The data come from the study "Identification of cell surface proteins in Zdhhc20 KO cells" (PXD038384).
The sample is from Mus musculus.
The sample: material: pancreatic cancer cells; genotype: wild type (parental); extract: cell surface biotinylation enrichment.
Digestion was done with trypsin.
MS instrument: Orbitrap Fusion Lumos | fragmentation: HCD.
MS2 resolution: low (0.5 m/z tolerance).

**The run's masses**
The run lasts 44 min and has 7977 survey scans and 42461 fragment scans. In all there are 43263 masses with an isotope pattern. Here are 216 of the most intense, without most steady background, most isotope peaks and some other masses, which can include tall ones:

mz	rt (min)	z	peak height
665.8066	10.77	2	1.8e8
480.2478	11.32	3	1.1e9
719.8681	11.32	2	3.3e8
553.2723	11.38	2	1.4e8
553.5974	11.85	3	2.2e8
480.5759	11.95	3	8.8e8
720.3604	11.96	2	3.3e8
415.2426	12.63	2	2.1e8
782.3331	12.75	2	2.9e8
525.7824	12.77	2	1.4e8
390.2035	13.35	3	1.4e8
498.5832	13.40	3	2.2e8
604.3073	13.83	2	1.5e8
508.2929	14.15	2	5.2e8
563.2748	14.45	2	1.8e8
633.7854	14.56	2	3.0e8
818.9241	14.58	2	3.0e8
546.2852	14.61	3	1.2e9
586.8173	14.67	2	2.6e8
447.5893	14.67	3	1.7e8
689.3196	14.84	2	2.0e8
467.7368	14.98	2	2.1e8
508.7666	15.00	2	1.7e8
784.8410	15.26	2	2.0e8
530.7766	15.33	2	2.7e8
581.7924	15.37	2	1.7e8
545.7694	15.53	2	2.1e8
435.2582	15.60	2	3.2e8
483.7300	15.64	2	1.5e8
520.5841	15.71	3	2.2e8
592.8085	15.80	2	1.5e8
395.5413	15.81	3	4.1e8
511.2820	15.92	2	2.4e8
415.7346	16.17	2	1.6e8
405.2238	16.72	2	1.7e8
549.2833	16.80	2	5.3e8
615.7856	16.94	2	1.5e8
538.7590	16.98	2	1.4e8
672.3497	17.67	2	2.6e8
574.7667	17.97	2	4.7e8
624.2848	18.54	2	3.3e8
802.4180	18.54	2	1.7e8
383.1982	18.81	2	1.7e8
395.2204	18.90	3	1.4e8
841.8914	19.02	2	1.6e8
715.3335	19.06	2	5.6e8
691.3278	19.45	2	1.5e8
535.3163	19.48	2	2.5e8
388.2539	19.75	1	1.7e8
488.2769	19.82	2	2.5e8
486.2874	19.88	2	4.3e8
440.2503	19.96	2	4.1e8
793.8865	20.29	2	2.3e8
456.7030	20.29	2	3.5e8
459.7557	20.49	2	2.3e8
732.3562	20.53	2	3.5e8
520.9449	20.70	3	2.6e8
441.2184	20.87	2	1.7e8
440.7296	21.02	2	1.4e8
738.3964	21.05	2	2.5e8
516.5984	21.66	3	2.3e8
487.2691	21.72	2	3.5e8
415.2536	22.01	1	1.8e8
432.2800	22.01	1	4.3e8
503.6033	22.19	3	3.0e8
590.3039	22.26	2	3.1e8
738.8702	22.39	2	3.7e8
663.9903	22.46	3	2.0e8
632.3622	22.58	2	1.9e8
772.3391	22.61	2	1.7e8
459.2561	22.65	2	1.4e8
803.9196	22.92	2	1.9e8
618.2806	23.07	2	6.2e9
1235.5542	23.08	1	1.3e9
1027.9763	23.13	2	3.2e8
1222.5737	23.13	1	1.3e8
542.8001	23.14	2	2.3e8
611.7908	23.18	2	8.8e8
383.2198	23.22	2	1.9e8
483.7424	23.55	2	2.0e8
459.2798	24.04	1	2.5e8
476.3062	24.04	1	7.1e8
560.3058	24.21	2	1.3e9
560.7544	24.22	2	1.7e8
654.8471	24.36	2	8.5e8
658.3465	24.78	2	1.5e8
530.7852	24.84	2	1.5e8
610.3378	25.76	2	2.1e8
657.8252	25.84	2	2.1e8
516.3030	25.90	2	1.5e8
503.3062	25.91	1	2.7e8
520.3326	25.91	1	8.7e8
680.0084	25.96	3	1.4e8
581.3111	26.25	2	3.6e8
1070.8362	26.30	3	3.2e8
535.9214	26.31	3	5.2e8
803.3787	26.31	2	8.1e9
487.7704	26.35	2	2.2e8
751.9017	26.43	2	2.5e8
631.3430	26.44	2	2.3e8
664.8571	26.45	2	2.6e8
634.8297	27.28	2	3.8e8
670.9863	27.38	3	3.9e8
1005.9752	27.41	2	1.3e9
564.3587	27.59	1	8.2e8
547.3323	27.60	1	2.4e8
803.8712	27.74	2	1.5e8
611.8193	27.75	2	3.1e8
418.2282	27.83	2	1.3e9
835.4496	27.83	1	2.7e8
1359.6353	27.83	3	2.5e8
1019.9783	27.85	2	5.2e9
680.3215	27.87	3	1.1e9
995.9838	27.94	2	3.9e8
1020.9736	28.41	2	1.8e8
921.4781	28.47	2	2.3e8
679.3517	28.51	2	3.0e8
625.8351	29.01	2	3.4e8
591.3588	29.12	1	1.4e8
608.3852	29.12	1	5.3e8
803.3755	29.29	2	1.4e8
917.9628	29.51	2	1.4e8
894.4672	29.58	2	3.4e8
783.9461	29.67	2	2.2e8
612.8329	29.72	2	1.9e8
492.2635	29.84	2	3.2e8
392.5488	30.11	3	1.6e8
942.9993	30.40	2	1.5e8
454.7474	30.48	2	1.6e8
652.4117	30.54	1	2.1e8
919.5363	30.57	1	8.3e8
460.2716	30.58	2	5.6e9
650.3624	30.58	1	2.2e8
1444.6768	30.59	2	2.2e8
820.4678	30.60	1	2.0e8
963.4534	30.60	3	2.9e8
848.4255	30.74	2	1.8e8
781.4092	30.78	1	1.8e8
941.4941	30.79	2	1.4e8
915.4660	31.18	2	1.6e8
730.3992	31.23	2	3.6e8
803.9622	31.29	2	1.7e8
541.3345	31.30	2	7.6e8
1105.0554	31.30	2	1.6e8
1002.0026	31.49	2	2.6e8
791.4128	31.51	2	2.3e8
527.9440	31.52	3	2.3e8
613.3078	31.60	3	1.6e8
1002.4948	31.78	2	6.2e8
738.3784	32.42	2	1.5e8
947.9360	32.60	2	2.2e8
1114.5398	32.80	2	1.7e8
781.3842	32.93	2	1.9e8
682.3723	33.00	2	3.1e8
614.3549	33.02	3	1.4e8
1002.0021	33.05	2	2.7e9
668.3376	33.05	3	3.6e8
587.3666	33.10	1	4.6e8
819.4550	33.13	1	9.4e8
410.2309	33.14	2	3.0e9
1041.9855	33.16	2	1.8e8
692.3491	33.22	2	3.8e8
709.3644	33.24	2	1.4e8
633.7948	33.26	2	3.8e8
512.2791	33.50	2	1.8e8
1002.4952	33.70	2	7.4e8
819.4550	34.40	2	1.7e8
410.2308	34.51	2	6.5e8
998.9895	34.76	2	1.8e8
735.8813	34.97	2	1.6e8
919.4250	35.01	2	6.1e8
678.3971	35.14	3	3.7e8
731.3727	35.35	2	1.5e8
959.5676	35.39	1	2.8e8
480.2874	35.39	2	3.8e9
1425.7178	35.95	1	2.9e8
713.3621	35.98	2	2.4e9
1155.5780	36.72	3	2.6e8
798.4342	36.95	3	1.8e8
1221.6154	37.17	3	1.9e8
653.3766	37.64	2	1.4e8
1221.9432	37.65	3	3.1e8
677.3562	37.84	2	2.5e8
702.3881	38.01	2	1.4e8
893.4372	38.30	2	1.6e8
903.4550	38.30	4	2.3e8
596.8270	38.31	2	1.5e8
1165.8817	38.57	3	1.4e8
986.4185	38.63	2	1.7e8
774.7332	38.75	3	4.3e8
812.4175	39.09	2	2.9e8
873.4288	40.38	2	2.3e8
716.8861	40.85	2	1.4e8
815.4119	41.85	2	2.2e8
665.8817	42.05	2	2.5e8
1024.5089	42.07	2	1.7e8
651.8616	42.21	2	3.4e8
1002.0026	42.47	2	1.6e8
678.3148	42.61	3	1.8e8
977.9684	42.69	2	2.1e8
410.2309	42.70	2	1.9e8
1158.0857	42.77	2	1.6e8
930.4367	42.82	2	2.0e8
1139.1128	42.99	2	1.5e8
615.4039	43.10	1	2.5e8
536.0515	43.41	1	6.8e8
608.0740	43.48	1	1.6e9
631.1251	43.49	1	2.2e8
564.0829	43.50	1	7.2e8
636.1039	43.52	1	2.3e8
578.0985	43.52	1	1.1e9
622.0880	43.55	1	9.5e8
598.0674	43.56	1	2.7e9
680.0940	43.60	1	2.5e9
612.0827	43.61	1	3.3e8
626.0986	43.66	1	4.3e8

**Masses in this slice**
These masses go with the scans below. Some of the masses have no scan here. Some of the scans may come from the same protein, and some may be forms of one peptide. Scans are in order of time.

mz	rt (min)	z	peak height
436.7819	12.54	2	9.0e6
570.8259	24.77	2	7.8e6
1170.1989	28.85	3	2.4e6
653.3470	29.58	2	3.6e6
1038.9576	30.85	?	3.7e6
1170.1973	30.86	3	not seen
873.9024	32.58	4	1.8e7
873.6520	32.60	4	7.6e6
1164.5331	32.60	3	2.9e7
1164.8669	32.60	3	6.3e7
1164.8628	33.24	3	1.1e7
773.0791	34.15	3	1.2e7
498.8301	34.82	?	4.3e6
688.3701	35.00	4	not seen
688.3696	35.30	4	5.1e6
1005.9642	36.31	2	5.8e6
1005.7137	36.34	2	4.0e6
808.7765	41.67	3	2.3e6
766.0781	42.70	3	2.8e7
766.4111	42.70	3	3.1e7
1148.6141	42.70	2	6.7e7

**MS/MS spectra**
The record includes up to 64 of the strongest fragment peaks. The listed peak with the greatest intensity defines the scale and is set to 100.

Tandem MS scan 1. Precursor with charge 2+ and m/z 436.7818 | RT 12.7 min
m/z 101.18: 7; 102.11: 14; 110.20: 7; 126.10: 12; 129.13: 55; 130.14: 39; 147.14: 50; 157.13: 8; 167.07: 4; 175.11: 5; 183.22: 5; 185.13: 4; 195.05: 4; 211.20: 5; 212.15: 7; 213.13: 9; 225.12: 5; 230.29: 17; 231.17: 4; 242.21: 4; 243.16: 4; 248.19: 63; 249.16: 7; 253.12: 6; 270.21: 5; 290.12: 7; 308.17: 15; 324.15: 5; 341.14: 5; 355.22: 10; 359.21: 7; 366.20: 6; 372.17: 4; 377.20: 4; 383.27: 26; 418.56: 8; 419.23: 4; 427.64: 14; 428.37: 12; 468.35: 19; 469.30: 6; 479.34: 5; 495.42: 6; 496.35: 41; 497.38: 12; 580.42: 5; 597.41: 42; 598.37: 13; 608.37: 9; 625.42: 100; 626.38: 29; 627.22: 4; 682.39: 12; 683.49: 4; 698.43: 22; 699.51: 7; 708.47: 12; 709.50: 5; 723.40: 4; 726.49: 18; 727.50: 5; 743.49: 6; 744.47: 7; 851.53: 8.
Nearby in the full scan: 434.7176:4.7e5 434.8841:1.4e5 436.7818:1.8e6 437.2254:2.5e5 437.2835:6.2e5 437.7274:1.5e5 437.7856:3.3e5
Ions assigned: 147.14 [y1+], 248.19 [y2+], 377.20 [y3+], 270.21 [b2+], 383.27 [b3+], 496.35 [b4+], 625.42 [b5+], 726.49 [b6+], 359.21 [y3-H2O+], 253.12 [b2-NH3+], 366.20 [b3-NH3+], 479.34 [b4-NH3+], 608.37 [b5-NH3+], 708.47 [b6-H2O+], 242.21 [a2+], 355.22 [a3+], 468.35 [a4+], 129.13 [a1+ or y1-H2O+], 698.43 [y6-H2O+ or a6+], 427.64 [prec-H2O++], 497.38 [b4+ isotope], 626.38 [b5+ isotope], 727.50 [b6+ isotope]
Best hit: RIIIETK [very high]

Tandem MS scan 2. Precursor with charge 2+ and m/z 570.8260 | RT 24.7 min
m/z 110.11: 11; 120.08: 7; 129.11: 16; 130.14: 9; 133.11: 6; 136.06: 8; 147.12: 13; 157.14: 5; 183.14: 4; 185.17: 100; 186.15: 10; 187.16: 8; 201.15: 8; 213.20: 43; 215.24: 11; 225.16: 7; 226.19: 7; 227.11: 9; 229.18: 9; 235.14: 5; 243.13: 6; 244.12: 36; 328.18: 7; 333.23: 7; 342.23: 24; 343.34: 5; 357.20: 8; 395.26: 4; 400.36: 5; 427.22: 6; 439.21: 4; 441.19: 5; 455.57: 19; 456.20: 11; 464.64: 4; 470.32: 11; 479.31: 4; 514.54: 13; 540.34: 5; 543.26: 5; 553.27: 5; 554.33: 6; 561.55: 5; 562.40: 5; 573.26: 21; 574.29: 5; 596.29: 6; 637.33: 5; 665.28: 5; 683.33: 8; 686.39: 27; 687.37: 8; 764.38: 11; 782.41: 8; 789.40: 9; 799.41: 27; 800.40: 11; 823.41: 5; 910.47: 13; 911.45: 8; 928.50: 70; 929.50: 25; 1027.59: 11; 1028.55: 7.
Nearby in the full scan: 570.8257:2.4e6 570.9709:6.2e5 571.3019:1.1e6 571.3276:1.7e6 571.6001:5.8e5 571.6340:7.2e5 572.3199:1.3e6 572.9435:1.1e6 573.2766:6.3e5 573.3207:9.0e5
Ions assigned: 147.12 [y1+], 333.23 [y3+], 470.32 [y4+], 573.26 [y5+], 686.39 [y6+], 799.41 [y7+], 400.36 [y7++], 928.50 [y8+], 1027.59 [y9+], 514.54 [y9++], 213.20 [b2+], 342.23 [b3+], 129.11 [y1-H2O+], 229.18 [y2-NH3+], 782.41 [y7-NH3+], 910.47 [y8-H2O+], 185.17 [a2+], 427.22 [a4+], 110.11 [imm H], 574.29 [y5+ isotope], 687.37 [y6+ isotope], 800.40 [y7+ isotope], 929.50 [y8+ isotope], 1028.55 [y9+ isotope]
Best hit: LVELLCHSVK [very high]

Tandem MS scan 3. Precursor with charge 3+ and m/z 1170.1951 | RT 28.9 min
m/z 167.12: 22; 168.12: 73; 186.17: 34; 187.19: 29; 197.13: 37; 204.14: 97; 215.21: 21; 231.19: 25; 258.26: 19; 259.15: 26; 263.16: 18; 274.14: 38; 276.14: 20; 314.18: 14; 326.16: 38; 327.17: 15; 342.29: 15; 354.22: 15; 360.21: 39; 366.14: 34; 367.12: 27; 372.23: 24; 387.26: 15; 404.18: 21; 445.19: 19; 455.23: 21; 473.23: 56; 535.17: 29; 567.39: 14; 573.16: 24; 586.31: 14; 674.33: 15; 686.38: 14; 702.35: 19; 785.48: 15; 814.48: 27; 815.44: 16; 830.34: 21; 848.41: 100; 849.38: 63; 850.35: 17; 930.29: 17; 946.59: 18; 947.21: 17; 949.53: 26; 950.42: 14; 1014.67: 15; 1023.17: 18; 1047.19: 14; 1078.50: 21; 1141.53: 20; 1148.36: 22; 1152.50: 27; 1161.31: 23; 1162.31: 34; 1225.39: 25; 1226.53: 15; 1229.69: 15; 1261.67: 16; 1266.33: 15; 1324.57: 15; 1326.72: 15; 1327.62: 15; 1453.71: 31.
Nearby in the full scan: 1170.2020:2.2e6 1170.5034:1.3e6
Ions assigned: 276.14 [y2+], 404.18 [y3+], 535.17 [y4+], 848.41 [y7+], 949.53 [y8+], 1078.50 [y9+], 1225.39 [y10+], 1324.57 [y11+], 1453.71 [y12+], 215.21 [b2+], 473.23 [b4+], 586.31 [b5+], 259.15 [y2-NH3+], 387.26 [y3-NH3+], 830.34 [y7-H2O+], 197.13 [b2-H2O+], 326.16 [b3-H2O+], 455.23 [b4-H2O+], 1141.53 [b10-NH3+], 686.38 [a6+], 849.38 [y7+ isotope], 950.42 [y8+ isotope], 1226.53 [y10+ isotope]
Best hit: LTEELQTVEN(+0.98)GYHDNPTLEVM(+15.99)ETPSEMQEK [low]; else LTEELQTVENGYHDNPTLEVM(+15.99)ETPSEMQEK picked at isotope +1 [very low]; else LTEELQTVENGYHDN(+0.98)PTLEVM(+15.99)ETPSEMQEK [very low]

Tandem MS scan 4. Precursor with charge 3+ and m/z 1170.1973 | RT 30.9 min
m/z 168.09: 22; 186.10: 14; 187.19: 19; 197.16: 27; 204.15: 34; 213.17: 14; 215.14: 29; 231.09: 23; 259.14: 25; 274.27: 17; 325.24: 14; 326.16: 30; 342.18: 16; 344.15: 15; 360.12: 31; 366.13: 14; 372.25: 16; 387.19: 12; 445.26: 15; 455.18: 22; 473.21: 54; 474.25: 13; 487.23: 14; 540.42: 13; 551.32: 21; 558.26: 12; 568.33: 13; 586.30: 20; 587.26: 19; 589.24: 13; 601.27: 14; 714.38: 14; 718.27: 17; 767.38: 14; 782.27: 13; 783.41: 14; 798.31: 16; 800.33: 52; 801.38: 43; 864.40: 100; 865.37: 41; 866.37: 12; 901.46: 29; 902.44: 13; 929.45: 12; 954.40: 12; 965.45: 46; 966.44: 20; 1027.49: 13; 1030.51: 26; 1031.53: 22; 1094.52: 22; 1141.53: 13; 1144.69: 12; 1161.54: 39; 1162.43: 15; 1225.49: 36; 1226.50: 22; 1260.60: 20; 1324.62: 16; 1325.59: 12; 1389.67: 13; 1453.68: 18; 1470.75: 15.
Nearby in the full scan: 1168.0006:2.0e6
Ions assigned: 551.32 [y4+], 767.38 [y6+], 864.40 [y7+], 965.45 [y8+], 1094.52 [y9+], 1225.49 [y10+], 1324.62 [y11+], 1453.68 [y12+], 215.14 [b2+], 344.15 [b3+], 473.21 [b4+], 586.30 [b5+], 714.38 [b6+], 259.14 [y2-NH3+], 387.19 [y3-NH3+], 197.16 [b2-H2O+], 326.16 [b3-H2O+], 455.18 [b4-H2O+], 568.33 [b5-H2O+], 798.31 [b7-NH3+], 187.19 [a2+], 445.26 [a4+], 474.25 [b4+ isotope], 865.37 [y7+ isotope], 966.44 [y8+ isotope], 1226.50 [y10+ isotope], 1325.59 [y11+ isotope]
Best hit: LTEELQTVENGYHDNPTLEVMETPSEM(+15.99)QEK picked at isotope +1 [moderate]; else LTEELQTVEN(+0.98)GYHDNPTLEVMETPSEM(+15.99)QEK [very low]

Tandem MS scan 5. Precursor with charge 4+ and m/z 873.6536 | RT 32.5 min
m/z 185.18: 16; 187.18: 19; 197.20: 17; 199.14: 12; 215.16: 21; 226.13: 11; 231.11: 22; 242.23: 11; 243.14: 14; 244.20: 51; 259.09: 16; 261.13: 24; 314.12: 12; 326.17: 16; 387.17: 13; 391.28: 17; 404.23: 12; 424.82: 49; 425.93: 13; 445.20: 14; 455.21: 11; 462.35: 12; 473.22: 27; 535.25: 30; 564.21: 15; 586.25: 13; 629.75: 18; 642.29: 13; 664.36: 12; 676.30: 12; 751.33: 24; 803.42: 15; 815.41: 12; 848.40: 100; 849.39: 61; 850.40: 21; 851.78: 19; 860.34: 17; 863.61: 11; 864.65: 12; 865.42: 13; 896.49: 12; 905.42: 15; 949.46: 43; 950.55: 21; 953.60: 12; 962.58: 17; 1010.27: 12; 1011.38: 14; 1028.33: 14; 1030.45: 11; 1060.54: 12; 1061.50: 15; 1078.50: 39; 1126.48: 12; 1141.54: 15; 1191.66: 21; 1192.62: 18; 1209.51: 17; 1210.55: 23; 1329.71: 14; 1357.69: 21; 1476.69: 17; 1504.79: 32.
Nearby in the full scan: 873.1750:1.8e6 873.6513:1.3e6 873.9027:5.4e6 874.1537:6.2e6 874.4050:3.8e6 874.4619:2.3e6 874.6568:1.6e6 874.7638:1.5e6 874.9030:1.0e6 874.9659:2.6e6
Ions assigned: 404.23 [y3+], 535.25 [y4+], 664.36 [y5+], 751.33 [y6+], 848.40 [y7+], 424.82 [y7++], 949.46 [y8+], 1078.50 [y9+], 1209.51 [y10+], 860.34 [y22+++], 215.16 [b2+], 473.22 [b4+], 586.25 [b5+], 815.41 [b7+], 1028.33 [b18++], 387.17 [y3-NH3+], 1060.54 [y9-H2O+], 1061.50 [y9-NH3+], 197.20 [b2-H2O+], 326.17 [b3-H2O+], 455.21 [b4-H2O+], 896.49 [b8-H2O+], 863.61 [b15-H2O++], 962.58 [b17-H2O++], 187.18 [a2+], 445.20 [a4+], 849.39 [y7+ isotope], 950.55 [y8+ isotope]
Best hit: LTEELQTVENGYHDNPTLEVMETPSEMQEK [very high]

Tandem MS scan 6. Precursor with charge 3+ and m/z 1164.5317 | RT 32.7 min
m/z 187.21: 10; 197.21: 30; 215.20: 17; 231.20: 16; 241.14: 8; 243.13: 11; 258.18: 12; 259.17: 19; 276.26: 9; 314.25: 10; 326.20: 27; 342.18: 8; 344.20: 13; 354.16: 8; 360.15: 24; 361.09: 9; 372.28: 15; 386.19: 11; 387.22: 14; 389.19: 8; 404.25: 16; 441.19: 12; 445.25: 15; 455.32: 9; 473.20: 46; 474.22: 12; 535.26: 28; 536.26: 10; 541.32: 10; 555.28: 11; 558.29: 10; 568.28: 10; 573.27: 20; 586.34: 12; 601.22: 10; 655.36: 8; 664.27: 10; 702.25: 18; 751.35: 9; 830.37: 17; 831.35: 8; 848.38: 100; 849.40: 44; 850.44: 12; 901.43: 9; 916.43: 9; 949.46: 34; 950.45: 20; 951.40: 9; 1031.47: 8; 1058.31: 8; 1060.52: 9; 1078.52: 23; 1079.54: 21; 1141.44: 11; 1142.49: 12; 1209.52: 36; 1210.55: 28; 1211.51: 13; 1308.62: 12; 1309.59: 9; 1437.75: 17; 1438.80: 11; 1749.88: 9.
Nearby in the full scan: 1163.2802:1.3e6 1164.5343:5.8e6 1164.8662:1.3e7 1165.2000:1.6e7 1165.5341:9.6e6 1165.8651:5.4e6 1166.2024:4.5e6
The same neutral mass as scan 5, at another charge and at about the same time. Recurring here: scan 5's y3+, y4+, y5+, y6+, y7+, y8+, y9+ and y10+.
Ions assigned: 276.26 [y2+], 404.25 [y3+], 535.26 [y4+], 664.27 [y5+], 751.35 [y6+], 848.38 [y7+], 949.46 [y8+], 1078.52 [y9+], 1209.52 [y10+], 1308.62 [y11+], 1437.75 [y12+], 1058.31 [y18++], 215.20 [b2+], 344.20 [b3+], 473.20 [b4+], 586.34 [b5+], 1142.49 [b20++], 258.18 [y2-H2O+], 259.17 [y2-NH3+], 386.19 [y3-H2O+], 387.22 [y3-NH3+], 830.37 [y7-H2O+], 1060.52 [y9-H2O+], 197.21 [b2-H2O+], 326.20 [b3-H2O+], 455.32 [b4-H2O+], 568.28 [b5-H2O+], 187.21 [a2+], 445.25 [a4+], 474.22 [b4+ isotope], 536.26 [y4+ isotope], 849.40 [y7+ isotope], 950.45 [y8+ isotope], 1210.55 [y10+ isotope], 1309.59 [y11+ isotope], 1438.80 [y12+ isotope]
Best hit: LTEELQTVENGYHDNPTLEVMETPSEMQEK [very high]

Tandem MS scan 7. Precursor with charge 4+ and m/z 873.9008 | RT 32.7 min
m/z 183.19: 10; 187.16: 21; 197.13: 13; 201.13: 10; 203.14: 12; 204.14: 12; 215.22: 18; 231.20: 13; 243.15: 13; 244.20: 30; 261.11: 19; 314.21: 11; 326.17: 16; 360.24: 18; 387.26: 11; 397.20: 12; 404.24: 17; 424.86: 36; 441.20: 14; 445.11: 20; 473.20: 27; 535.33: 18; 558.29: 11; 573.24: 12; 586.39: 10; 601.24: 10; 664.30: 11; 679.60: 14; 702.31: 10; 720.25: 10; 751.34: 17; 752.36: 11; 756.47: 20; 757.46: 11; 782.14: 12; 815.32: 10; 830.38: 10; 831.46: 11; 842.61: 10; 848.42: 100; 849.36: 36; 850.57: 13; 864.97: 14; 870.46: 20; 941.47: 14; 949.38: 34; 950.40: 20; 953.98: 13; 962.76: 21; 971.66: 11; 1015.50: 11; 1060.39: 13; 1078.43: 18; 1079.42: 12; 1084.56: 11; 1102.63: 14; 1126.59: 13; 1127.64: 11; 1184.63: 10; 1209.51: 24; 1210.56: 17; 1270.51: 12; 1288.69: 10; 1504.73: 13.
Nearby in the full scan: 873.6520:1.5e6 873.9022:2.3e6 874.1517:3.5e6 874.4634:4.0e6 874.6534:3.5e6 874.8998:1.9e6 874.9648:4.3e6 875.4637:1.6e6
Ions assigned: 404.24 [y3+], 535.33 [y4+], 664.30 [y5+], 751.34 [y6+], 848.42 [y7+], 424.86 [y7++], 949.38 [y8+], 1078.43 [y9+], 1209.51 [y10+], 215.22 [b2+], 473.20 [b4+], 586.39 [b5+], 971.66 [b17++], 830.38 [y7-H2O+], 197.13 [b2-H2O+], 326.17 [b3-H2O+], 187.16 [a2+], 558.29 [a5+], 1015.50 [a9+], 815.32 [b14++ or b7+], 752.36 [y6+ isotope], 849.36 [y7+ isotope], 950.40 [y8+ isotope], 1079.42 [y9+ isotope], 1210.56 [y10+ isotope]
Best hit: LTEELQTVENGYHDNPTLEVMETPSEMQEK picked at isotope +1 [low]; else LTEELQTVEN(+0.98)GYHDNPTLEVMETPSEMQEK [very low]; else LTEELQTVENGYHDN(+0.98)PTLEVMETPSEMQEK [very low]

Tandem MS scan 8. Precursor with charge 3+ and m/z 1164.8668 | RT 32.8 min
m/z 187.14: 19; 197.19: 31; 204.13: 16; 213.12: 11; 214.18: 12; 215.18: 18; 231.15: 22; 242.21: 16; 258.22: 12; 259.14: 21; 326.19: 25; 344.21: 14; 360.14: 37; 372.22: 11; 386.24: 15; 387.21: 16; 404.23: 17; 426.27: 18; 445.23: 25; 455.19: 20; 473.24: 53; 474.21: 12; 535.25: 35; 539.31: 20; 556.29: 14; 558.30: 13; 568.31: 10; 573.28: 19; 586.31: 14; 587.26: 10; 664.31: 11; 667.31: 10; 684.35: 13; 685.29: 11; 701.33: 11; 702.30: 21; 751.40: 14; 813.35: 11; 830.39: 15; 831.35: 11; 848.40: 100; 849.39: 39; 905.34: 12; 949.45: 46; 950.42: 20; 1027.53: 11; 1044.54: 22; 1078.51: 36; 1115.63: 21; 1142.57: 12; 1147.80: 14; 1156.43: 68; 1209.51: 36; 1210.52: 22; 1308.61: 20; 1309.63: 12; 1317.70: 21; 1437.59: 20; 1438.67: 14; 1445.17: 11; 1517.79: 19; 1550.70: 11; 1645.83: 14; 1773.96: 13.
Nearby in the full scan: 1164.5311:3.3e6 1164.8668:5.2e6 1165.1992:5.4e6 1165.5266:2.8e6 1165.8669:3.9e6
Ions assigned: 404.23 [y3+], 535.25 [y4+], 664.31 [y5+], 751.40 [y6+], 848.40 [y7+], 949.45 [y8+], 1078.51 [y9+], 1209.51 [y10+], 1308.61 [y11+], 1437.59 [y12+], 1550.70 [y13+], 215.18 [b2+], 344.21 [b3+], 473.24 [b4+], 586.31 [b5+], 258.22 [y2-H2O+], 259.14 [y2-NH3+], 386.24 [y3-H2O+], 387.21 [y3-NH3+], 830.39 [y7-H2O+], 197.19 [b2-H2O+], 326.19 [b3-H2O+], 455.19 [b4-H2O+], 568.31 [b5-H2O+], 187.14 [a2+], 445.23 [a4+], 558.30 [a5+], 474.21 [b4+ isotope], 849.39 [y7+ isotope], 950.42 [y8+ isotope], 1210.52 [y10+ isotope], 1309.63 [y11+ isotope], 1438.67 [y12+ isotope]
Best hit: LTEELQTVENGYHDNPTLEVMETPSEMQEK picked at isotope +1 [low]; else LTEELQTVEN(+0.98)GYHDNPTLEVMETPSEMQEK [very low]; else LTEELQ(+0.98)TVENGYHDNPTLEVMETPSEMQEK [very low]

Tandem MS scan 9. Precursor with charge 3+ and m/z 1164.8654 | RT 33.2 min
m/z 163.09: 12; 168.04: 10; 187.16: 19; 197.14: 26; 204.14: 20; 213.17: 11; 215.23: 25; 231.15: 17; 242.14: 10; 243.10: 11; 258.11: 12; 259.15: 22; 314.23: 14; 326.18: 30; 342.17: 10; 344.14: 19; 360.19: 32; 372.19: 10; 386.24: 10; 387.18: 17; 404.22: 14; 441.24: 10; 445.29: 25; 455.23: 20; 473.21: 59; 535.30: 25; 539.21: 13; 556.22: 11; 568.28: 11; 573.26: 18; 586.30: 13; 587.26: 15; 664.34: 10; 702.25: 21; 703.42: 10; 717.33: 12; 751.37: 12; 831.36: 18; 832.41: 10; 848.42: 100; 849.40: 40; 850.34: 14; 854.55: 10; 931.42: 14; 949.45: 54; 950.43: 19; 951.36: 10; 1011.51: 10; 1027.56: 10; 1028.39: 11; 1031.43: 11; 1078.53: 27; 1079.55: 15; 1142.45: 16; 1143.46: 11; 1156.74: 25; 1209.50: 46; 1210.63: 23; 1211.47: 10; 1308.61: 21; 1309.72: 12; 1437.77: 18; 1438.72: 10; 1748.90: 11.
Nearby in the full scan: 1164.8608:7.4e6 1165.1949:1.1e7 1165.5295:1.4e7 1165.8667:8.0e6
Ions assigned: 404.22 [y3+], 535.30 [y4+], 664.34 [y5+], 751.37 [y6+], 848.42 [y7+], 949.45 [y8+], 1078.53 [y9+], 1209.50 [y10+], 1308.61 [y11+], 1437.77 [y12+], 1748.90 [y15+], 215.23 [b2+], 344.14 [b3+], 473.21 [b4+], 586.30 [b5+], 1028.39 [b18++], 1142.45 [b20++], 258.11 [y2-H2O+], 259.15 [y2-NH3+], 386.24 [y3-H2O+], 387.18 [y3-NH3+], 831.36 [y7-NH3+], 931.42 [y8-H2O+], 197.14 [b2-H2O+], 326.18 [b3-H2O+], 455.23 [b4-H2O+], 568.28 [b5-H2O+], 187.16 [a2+], 445.29 [a4+], 832.41 [y7-NH3+ isotope], 849.40 [y7+ isotope], 950.43 [y8+ isotope], 1079.55 [y9+ isotope], 1210.63 [y10+ isotope], 1309.72 [y11+ isotope], 1438.72 [y12+ isotope]
Best hit: LTEELQTVEN(+0.98)GYHDNPTLEVMETPSEMQEK [low]; else LTEELQTVENGYHDNPTLEVMETPSEMQEK picked at isotope +1 [very low]; else LTEELQ(+0.98)TVENGYHDNPTLEVMETPSEMQEK [very low]; else LTEELQTVENGYHDN(+0.98)PTLEVMETPSEMQEK [very low]

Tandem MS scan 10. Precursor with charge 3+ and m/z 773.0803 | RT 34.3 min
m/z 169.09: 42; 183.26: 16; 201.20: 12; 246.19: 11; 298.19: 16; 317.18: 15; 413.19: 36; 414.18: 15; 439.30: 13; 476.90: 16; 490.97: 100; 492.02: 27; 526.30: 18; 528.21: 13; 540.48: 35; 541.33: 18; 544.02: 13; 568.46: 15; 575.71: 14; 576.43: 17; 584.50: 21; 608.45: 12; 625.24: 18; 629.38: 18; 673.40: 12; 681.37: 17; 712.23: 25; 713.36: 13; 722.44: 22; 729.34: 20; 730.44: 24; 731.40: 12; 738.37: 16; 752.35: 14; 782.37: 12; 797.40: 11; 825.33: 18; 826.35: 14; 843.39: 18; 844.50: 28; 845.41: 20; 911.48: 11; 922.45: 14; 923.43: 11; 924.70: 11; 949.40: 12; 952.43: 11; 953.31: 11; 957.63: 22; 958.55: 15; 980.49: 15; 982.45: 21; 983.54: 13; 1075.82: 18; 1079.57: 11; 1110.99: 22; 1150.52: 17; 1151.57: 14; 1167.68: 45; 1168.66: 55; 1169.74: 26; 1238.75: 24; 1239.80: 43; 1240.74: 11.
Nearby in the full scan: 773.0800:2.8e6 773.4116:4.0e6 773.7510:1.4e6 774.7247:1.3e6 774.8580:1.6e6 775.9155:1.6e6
Ions assigned: 246.19 [y2+], 317.18 [y3+], 844.50 [y8+], 957.63 [y9+], 1167.68 [y11+], 584.50 [y11++], 1238.75 [y12+], 169.09 [b2+], 298.19 [b3+], 413.19 [b4+], 526.30 [b5+], 629.38 [b6+], 730.44 [b7+], 843.39 [b8+], 980.49 [b9+], 490.97 [b9++], 1079.57 [b10+], 540.48 [b10++], 1150.52 [b11+], 731.40 [b7+ isotope], 845.41 [y8+ isotope], 958.55 [y9+ isotope], 1151.57 [b11+ isotope]
Best hit: PAEDLCTLHVAPILDNQAVAVK [very high]

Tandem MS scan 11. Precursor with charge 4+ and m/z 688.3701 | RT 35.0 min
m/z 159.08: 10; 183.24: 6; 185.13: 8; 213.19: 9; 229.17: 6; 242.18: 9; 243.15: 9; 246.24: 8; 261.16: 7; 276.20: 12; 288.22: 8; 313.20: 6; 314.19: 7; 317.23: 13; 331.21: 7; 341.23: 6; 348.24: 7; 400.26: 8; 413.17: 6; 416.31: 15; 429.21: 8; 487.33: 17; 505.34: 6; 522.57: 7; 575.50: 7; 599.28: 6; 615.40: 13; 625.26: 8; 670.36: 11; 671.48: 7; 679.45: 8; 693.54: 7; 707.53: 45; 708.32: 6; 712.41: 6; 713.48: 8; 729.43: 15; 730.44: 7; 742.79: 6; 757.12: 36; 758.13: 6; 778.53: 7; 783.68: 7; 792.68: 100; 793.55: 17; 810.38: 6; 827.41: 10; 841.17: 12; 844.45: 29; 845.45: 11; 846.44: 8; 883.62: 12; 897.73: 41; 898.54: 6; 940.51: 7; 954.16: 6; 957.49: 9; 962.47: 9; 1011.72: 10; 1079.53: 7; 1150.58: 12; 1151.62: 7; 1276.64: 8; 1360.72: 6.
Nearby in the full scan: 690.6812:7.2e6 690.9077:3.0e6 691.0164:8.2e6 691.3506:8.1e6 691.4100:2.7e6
Relative to scan 10, the neutral mass is about 433.23 Da heavier. Shared peaks include that scan's y2+, y3+, y8+ and y9+. Shifted by that mass, divided by the ion's charge: that scan's b4+ to 846.44 (b8+ here), b8+ to 1276.64 (b12+ here), b9++ to 707.53 (b13++ here), b10++ to 757.12 (b14++ here).
Ions assigned: 246.24 [y2+], 317.23 [y3+], 416.31 [y4+], 487.33 [y5+], 615.40 [y6+], 729.43 [y7+], 844.45 [y8+], 957.49 [y9+], 159.08 [b2+], 846.44 [b8+], 1276.64 [b12+], 707.53 [b13++], 757.12 [b14++], 792.68 [b15++], 841.17 [b16++], 897.73 [b17++], 954.16 [b18++], 1011.72 [b19++], 229.17 [y2-NH3+], 712.41 [y7-NH3+], 827.41 [y8-NH3+], 940.51 [y9-NH3+], 288.22 [b3-H2O+], 730.44 [y7+ isotope], 845.45 [y8+ isotope]
Best hit: ASFKPAEDLCTLHVAPILDNQAVAVK [very high]

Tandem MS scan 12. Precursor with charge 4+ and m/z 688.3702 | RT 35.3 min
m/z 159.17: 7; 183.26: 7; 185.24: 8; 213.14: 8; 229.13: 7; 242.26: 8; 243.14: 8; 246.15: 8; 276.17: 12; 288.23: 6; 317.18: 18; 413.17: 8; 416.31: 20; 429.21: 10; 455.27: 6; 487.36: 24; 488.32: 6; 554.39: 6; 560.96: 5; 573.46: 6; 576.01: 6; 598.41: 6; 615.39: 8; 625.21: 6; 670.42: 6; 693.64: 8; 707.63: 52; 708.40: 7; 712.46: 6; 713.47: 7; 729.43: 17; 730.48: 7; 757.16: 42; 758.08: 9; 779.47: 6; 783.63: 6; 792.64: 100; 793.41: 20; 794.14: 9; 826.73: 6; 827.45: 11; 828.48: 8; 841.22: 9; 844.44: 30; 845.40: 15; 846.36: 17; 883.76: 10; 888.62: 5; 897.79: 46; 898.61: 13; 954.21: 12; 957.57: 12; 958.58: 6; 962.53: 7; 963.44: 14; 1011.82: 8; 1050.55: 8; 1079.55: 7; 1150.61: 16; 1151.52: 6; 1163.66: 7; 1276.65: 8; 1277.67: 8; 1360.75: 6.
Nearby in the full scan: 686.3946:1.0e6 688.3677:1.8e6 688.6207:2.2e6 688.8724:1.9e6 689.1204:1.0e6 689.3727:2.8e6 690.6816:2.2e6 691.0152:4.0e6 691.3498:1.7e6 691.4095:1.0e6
Same precursor as scan 11 and at about the same time. Shared peaks include that scan's y2+, y3+, y4+, y5+, y6+, y7+, y8+ and y9+.
Ions assigned: 246.15 [y2+], 317.18 [y3+], 416.31 [y4+], 487.36 [y5+], 615.39 [y6+], 729.43 [y7+], 844.44 [y8+], 957.57 [y9+], 846.36 [b8+], 1163.66 [b11+], 1276.65 [b12+], 707.63 [b13++], 757.16 [b14++], 792.64 [b15++], 841.22 [b16++], 897.79 [b17++], 954.21 [b18++], 1011.82 [b19++], 229.13 [y2-NH3+], 598.41 [y6-NH3+], 712.46 [y7-NH3+], 827.45 [y8-NH3+], 288.23 [b3-H2O+], 1150.61 [y11-NH3+ or y22-NH3++], 488.32 [y5+ isotope], 730.48 [y7+ isotope], 845.40 [y8+ isotope], 958.58 [y9+ isotope], 1277.67 [b12+ isotope]
Best hit: ASFKPAEDLCTLHVAPILDNQAVAVK [very high]

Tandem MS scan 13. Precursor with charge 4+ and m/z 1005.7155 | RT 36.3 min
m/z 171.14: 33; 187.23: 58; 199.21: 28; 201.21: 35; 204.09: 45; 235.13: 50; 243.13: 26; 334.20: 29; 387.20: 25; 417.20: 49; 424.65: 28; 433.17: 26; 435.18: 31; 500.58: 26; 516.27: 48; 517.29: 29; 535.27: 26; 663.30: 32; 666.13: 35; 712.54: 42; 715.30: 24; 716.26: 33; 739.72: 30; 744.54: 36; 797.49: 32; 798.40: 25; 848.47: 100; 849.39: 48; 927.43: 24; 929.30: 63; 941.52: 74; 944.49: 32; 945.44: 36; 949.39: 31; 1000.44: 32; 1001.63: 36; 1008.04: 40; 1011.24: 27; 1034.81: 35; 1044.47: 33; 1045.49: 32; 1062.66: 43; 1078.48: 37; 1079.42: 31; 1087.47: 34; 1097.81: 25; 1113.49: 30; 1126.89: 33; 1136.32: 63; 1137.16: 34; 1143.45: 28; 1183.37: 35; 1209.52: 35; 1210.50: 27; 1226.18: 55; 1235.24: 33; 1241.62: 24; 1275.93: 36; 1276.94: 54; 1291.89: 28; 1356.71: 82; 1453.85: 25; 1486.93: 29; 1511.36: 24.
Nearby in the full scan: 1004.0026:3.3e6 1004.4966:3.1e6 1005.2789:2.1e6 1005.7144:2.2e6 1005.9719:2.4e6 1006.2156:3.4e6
Compared with scan 5, the neutral mass is about 528.25 Da heavier. The peaks in common include scan 5's y4+, y7+, y7++, y8+, y9+ and y10+.
Ions assigned: 535.27 [y4+], 848.47 [y7+], 424.65 [y7++], 949.39 [y8+], 1078.48 [y9+], 1209.52 [y10+], 927.43 [y24+++], 1453.85 [y25++], 1000.44 [b8+], 500.58 [b8++], 1113.49 [b9+], 1241.62 [b10+], 1136.32 [b19++], 1356.71 [b23++], 387.20 [y3-NH3+], 1291.89 [b22++ or b33+++], 849.39 [y7+ isotope], 1079.42 [y9+ isotope], 1210.50 [y10+ isotope]
Best hit: DQQRLTEELQTVEN(+0.98)GYHDNPTLEVMETPSEMQEK [low]; else DQQRLTEELQTVENGYHDNPTLEVMETPSEMQEK picked at isotope +1 [very low]

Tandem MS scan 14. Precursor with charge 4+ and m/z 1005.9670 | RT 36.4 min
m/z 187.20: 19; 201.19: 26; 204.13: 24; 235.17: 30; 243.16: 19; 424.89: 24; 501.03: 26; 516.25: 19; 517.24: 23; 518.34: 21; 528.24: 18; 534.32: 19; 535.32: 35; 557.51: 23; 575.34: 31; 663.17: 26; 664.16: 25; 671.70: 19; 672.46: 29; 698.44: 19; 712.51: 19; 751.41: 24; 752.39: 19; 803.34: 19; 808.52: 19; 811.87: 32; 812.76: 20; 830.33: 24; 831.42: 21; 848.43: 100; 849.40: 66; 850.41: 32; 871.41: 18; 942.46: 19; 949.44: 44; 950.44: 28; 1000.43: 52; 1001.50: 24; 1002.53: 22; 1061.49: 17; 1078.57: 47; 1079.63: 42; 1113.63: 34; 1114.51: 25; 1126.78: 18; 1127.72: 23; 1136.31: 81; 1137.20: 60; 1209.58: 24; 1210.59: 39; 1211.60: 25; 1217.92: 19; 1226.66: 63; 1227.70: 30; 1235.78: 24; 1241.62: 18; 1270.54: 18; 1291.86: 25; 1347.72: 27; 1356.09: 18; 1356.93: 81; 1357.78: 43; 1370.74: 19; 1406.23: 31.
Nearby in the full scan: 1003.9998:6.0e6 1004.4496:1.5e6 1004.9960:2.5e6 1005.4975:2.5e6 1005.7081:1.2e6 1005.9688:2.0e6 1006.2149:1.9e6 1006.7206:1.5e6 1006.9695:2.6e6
Ions assigned: 535.32 [y4+], 751.41 [y6+], 848.43 [y7+], 424.89 [y7++], 949.44 [y8+], 1078.57 [y9+], 1209.58 [y10+], 528.24 [b4+], 871.41 [b7+], 1000.43 [b8+], 501.03 [b8++], 1113.63 [b9+], 557.51 [b9++], 1241.62 [b10+], 1136.31 [b19++], 1235.78 [b21++], 1356.93 [b23++], 1406.23 [b24++], 517.24 [y4-H2O+], 830.33 [y7-H2O+], 1061.49 [y9-NH3+], 1127.72 [b19-H2O++], 1226.66 [b21-H2O++], 1347.72 [b23-H2O++], 849.40 [y7+ isotope], 950.44 [y8+ isotope], 1001.50 [b8+ isotope], 1114.51 [b9+ isotope]
Best hit: DQQRLTEELQTVEN(+0.98)GYHDNPTLEVMETPSEMQEK picked at isotope +1 [low]; else DQQRLTEELQTVENGYHDNPTLEVMETPSEMQEK picked at isotope +2 [very low]

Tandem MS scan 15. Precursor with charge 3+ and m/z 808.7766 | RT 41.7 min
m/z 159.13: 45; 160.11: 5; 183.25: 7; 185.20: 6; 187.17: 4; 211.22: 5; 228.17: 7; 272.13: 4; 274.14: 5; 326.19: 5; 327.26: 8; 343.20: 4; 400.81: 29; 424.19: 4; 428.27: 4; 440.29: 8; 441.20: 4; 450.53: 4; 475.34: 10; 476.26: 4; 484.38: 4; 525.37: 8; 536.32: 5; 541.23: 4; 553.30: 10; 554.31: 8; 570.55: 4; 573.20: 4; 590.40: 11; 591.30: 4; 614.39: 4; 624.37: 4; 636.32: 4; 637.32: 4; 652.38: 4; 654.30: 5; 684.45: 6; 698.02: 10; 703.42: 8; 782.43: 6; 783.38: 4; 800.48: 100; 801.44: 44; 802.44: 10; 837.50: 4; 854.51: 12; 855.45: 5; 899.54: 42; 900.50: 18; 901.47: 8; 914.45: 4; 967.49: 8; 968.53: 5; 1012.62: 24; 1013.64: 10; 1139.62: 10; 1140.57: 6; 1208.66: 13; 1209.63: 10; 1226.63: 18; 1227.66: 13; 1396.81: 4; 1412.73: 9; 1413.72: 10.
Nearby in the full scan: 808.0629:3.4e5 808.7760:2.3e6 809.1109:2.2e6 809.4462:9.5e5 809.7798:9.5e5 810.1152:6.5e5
Ions assigned: 475.34 [y4+], 590.40 [y5+], 703.42 [y6+], 800.48 [y7+], 400.81 [y7++], 899.54 [y8+], 1012.62 [y9+], 228.17 [b2+], 327.26 [b3+], 854.51 [b8+], 967.49 [b9+], 484.38 [b9++], 570.55 [b11++], 1226.63 [b12+], 1412.73 [b13+], 782.43 [y7-H2O+], 211.22 [b2-NH3+], 424.19 [b4-NH3+], 536.32 [b5-H2O+], 837.50 [b8-NH3+], 1208.66 [b12-H2O+], 698.02 [b13-H2O++], 1139.62 [b11+ or b21++], 159.13 [imm W], 476.26 [y4+ isotope], 591.30 [y5+ isotope], 783.38 [y7-H2O+ isotope], 801.44 [y7+ isotope], 855.45 [b8+ isotope], 900.50 [y8+ isotope], 968.53 [b9+ isotope], 1013.64 [y9+ isotope], 1209.63 [b12-H2O+ isotope], 1227.66 [b12+ isotope]
Best hit: KVVNLNGELGDSWIVPLDNLTK [very high]

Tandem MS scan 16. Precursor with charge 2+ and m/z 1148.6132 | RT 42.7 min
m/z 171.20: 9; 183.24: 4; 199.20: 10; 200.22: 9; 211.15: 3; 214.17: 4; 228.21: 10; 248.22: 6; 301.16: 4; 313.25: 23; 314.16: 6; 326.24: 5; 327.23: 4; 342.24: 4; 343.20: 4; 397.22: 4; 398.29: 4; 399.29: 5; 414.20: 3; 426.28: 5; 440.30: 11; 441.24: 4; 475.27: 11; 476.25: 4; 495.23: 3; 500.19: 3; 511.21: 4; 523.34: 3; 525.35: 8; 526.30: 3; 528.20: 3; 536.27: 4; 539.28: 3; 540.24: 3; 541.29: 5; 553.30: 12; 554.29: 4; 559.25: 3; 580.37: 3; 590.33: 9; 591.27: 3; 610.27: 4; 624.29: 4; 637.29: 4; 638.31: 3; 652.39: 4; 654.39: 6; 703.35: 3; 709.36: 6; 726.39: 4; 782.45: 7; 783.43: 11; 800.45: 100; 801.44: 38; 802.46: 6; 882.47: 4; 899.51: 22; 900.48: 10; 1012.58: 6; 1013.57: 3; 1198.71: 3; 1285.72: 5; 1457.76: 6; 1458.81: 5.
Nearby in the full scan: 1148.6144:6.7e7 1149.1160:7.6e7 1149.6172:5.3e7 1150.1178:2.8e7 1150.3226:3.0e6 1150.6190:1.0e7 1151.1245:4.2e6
Compared with scan 15, the neutral mass is about 128.10 Da lighter. Recurring here: scan 15's y4+, y5+, y6+, y7+, y8+ and y9+. Moved by the same mass: scan 15's b3+ to 199.20 (b2+ here), b8+ to 726.39 (b7+ here).
Ions assigned: 248.22 [y2+], 475.27 [y4+], 590.33 [y5+], 703.35 [y6+], 800.45 [y7+], 899.51 [y8+], 1012.58 [y9+], 1198.71 [y10+], 1285.72 [y11+], 1457.76 [y13+], 199.20 [b2+], 313.25 [b3+], 426.28 [b4+], 540.24 [b5+], 726.39 [b7+], 782.45 [y7-H2O+], 783.43 [y7-NH3+], 882.47 [y8-NH3+], 523.34 [b5-NH3+], 580.37 [b6-NH3+], 709.36 [b7-NH3+], 171.20 [a2+], 398.29 [a4+], 476.25 [y4+ isotope], 591.27 [y5+ isotope], 801.44 [y7+ isotope], 900.48 [y8+ isotope], 1013.57 [y9+ isotope], 1458.81 [y13+ isotope]
Best hit: VVNLNGELGDSWIVPLDNLTK [very high]

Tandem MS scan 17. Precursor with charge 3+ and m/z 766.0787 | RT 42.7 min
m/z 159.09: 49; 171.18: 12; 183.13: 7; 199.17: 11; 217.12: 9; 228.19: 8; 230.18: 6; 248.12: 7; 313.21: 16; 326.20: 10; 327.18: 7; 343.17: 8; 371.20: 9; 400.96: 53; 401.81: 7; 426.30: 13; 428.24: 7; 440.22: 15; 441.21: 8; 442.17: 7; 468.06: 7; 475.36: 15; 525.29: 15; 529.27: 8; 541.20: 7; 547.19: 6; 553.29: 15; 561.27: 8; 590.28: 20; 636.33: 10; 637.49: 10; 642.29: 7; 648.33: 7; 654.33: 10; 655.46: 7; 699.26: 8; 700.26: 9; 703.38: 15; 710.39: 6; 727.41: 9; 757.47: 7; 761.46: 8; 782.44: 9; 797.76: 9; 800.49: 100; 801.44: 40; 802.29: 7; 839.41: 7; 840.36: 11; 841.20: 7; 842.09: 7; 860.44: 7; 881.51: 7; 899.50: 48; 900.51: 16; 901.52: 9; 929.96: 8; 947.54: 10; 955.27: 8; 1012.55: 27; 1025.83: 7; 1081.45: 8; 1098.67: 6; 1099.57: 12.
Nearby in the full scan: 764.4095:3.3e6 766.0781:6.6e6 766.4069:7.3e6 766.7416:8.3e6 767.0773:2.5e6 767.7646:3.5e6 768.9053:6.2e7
The same neutral mass as scan 16, at another charge and at about the same time. Recurring here: scan 16's b4+, y2+, y4+, y5+, y6+, y7+, y8+ and y9+.
Ions assigned: 248.12 [y2+], 475.36 [y4+], 590.28 [y5+], 703.38 [y6+], 800.49 [y7+], 400.96 [y7++], 899.50 [y8+], 1012.55 [y9+], 1099.57 [y20++], 199.17 [b2+], 313.21 [b3+], 426.30 [b4+], 839.41 [b8+], 1098.67 [b11+], 797.76 [b15++], 230.18 [y2-H2O+], 782.44 [y7-H2O+], 881.51 [y8-H2O+], 171.18 [a2+], 159.09 [imm W], 801.44 [y7+ isotope], 900.51 [y8+ isotope]
Best hit: VVNLNGELGDSWIVPLDNLTK [very high]

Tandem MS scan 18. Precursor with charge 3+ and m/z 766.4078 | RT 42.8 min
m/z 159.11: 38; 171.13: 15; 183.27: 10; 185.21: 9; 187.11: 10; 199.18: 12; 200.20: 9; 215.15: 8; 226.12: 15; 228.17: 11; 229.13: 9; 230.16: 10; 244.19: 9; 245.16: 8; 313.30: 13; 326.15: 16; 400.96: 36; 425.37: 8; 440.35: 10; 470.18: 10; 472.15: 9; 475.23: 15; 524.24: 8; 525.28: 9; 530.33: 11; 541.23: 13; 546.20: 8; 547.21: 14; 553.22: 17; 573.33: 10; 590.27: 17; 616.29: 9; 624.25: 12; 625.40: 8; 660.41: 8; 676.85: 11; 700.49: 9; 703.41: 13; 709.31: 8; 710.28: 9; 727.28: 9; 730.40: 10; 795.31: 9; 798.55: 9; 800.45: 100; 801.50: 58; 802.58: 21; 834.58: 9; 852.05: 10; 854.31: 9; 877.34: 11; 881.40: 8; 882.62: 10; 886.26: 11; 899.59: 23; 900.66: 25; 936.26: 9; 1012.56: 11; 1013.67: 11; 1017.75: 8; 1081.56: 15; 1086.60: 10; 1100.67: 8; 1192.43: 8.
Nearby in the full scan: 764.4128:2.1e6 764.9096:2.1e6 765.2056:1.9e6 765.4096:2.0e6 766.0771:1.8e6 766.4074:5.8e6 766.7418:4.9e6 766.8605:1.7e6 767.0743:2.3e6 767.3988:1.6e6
Relative to scan 17, the neutral mass is about 0.99 Da heavier. Shared peaks include scan 17's b2+, b3+, y4+, y5+, y6+, y7+, y7++ and y8+.
Ions assigned: 475.23 [y4+], 590.27 [y5+], 703.41 [y6+], 800.45 [y7+], 400.96 [y7++], 899.59 [y8+], 199.18 [b2+], 313.30 [b3+], 541.23 [b5+], 727.28 [b7+], 230.16 [y2-H2O+], 573.33 [y5-NH3+], 524.24 [b5-NH3+], 709.31 [b7-H2O+], 710.28 [b7-NH3+], 171.13 [a2+], 1012.56 [y9+ or b10+], 159.11 [imm W], 801.50 [y7+ isotope]
Best hit: VVNLN(+0.98)GELGDSWIVPLDNLTK [very high]

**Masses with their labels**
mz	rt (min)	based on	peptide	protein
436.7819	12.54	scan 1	RIIIETK	Podxl
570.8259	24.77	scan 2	LVELLCHSVK	Podxl
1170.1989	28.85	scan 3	LTEELQTVEN(+0.98)GYHDNPTLEVM(+15.99)ETPSEMQEK (modification uncertain)	Podxl
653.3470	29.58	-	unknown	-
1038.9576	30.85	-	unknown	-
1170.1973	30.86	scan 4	LTEELQTVENGYHDNPTLEVMETPSEM(+15.99)QEK picked at isotope +1 (uncertain)	Podxl
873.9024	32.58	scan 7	LTEELQTVENGYHDNPTLEVMETPSEMQEK picked at isotope +1 (modification uncertain)	Podxl
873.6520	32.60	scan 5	LTEELQTVENGYHDNPTLEVMETPSEMQEK	Podxl
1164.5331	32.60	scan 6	LTEELQTVENGYHDNPTLEVMETPSEMQEK	Podxl
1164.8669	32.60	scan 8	LTEELQTVENGYHDNPTLEVMETPSEMQEK picked at isotope +1 (modification uncertain)	Podxl
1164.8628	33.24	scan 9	LTEELQTVEN(+0.98)GYHDNPTLEVMETPSEMQEK (modification uncertain)	Podxl
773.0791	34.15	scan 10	PAEDLCTLHVAPILDNQAVAVK	Podxl
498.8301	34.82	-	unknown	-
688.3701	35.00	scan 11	ASFKPAEDLCTLHVAPILDNQAVAVK	Podxl
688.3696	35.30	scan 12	ASFKPAEDLCTLHVAPILDNQAVAVK	Podxl
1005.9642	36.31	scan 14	DQQRLTEELQTVEN(+0.98)GYHDNPTLEVMETPSEMQEK picked at isotope +1 (uncertain)	Podxl
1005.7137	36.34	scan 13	DQQRLTEELQTVEN(+0.98)GYHDNPTLEVMETPSEMQEK (uncertain)	Podxl
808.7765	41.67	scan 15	KVVNLNGELGDSWIVPLDNLTK	Podxl
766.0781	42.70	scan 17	VVNLNGELGDSWIVPLDNLTK	Podxl
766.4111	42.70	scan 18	VVNLN(+0.98)GELGDSWIVPLDNLTK	Podxl
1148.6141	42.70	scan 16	VVNLNGELGDSWIVPLDNLTK	Podxl

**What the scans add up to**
- Scans 1, 2, 3, 4, 5, 6, 7, 8, 9, 10, 11, 12, 13, 14, 15, 16, 17 and 18: 8 peptides of Podocalyxin (Podxl, Q9R0M4). These scans cover residues 321-363 and 437-492 of its 503 residues.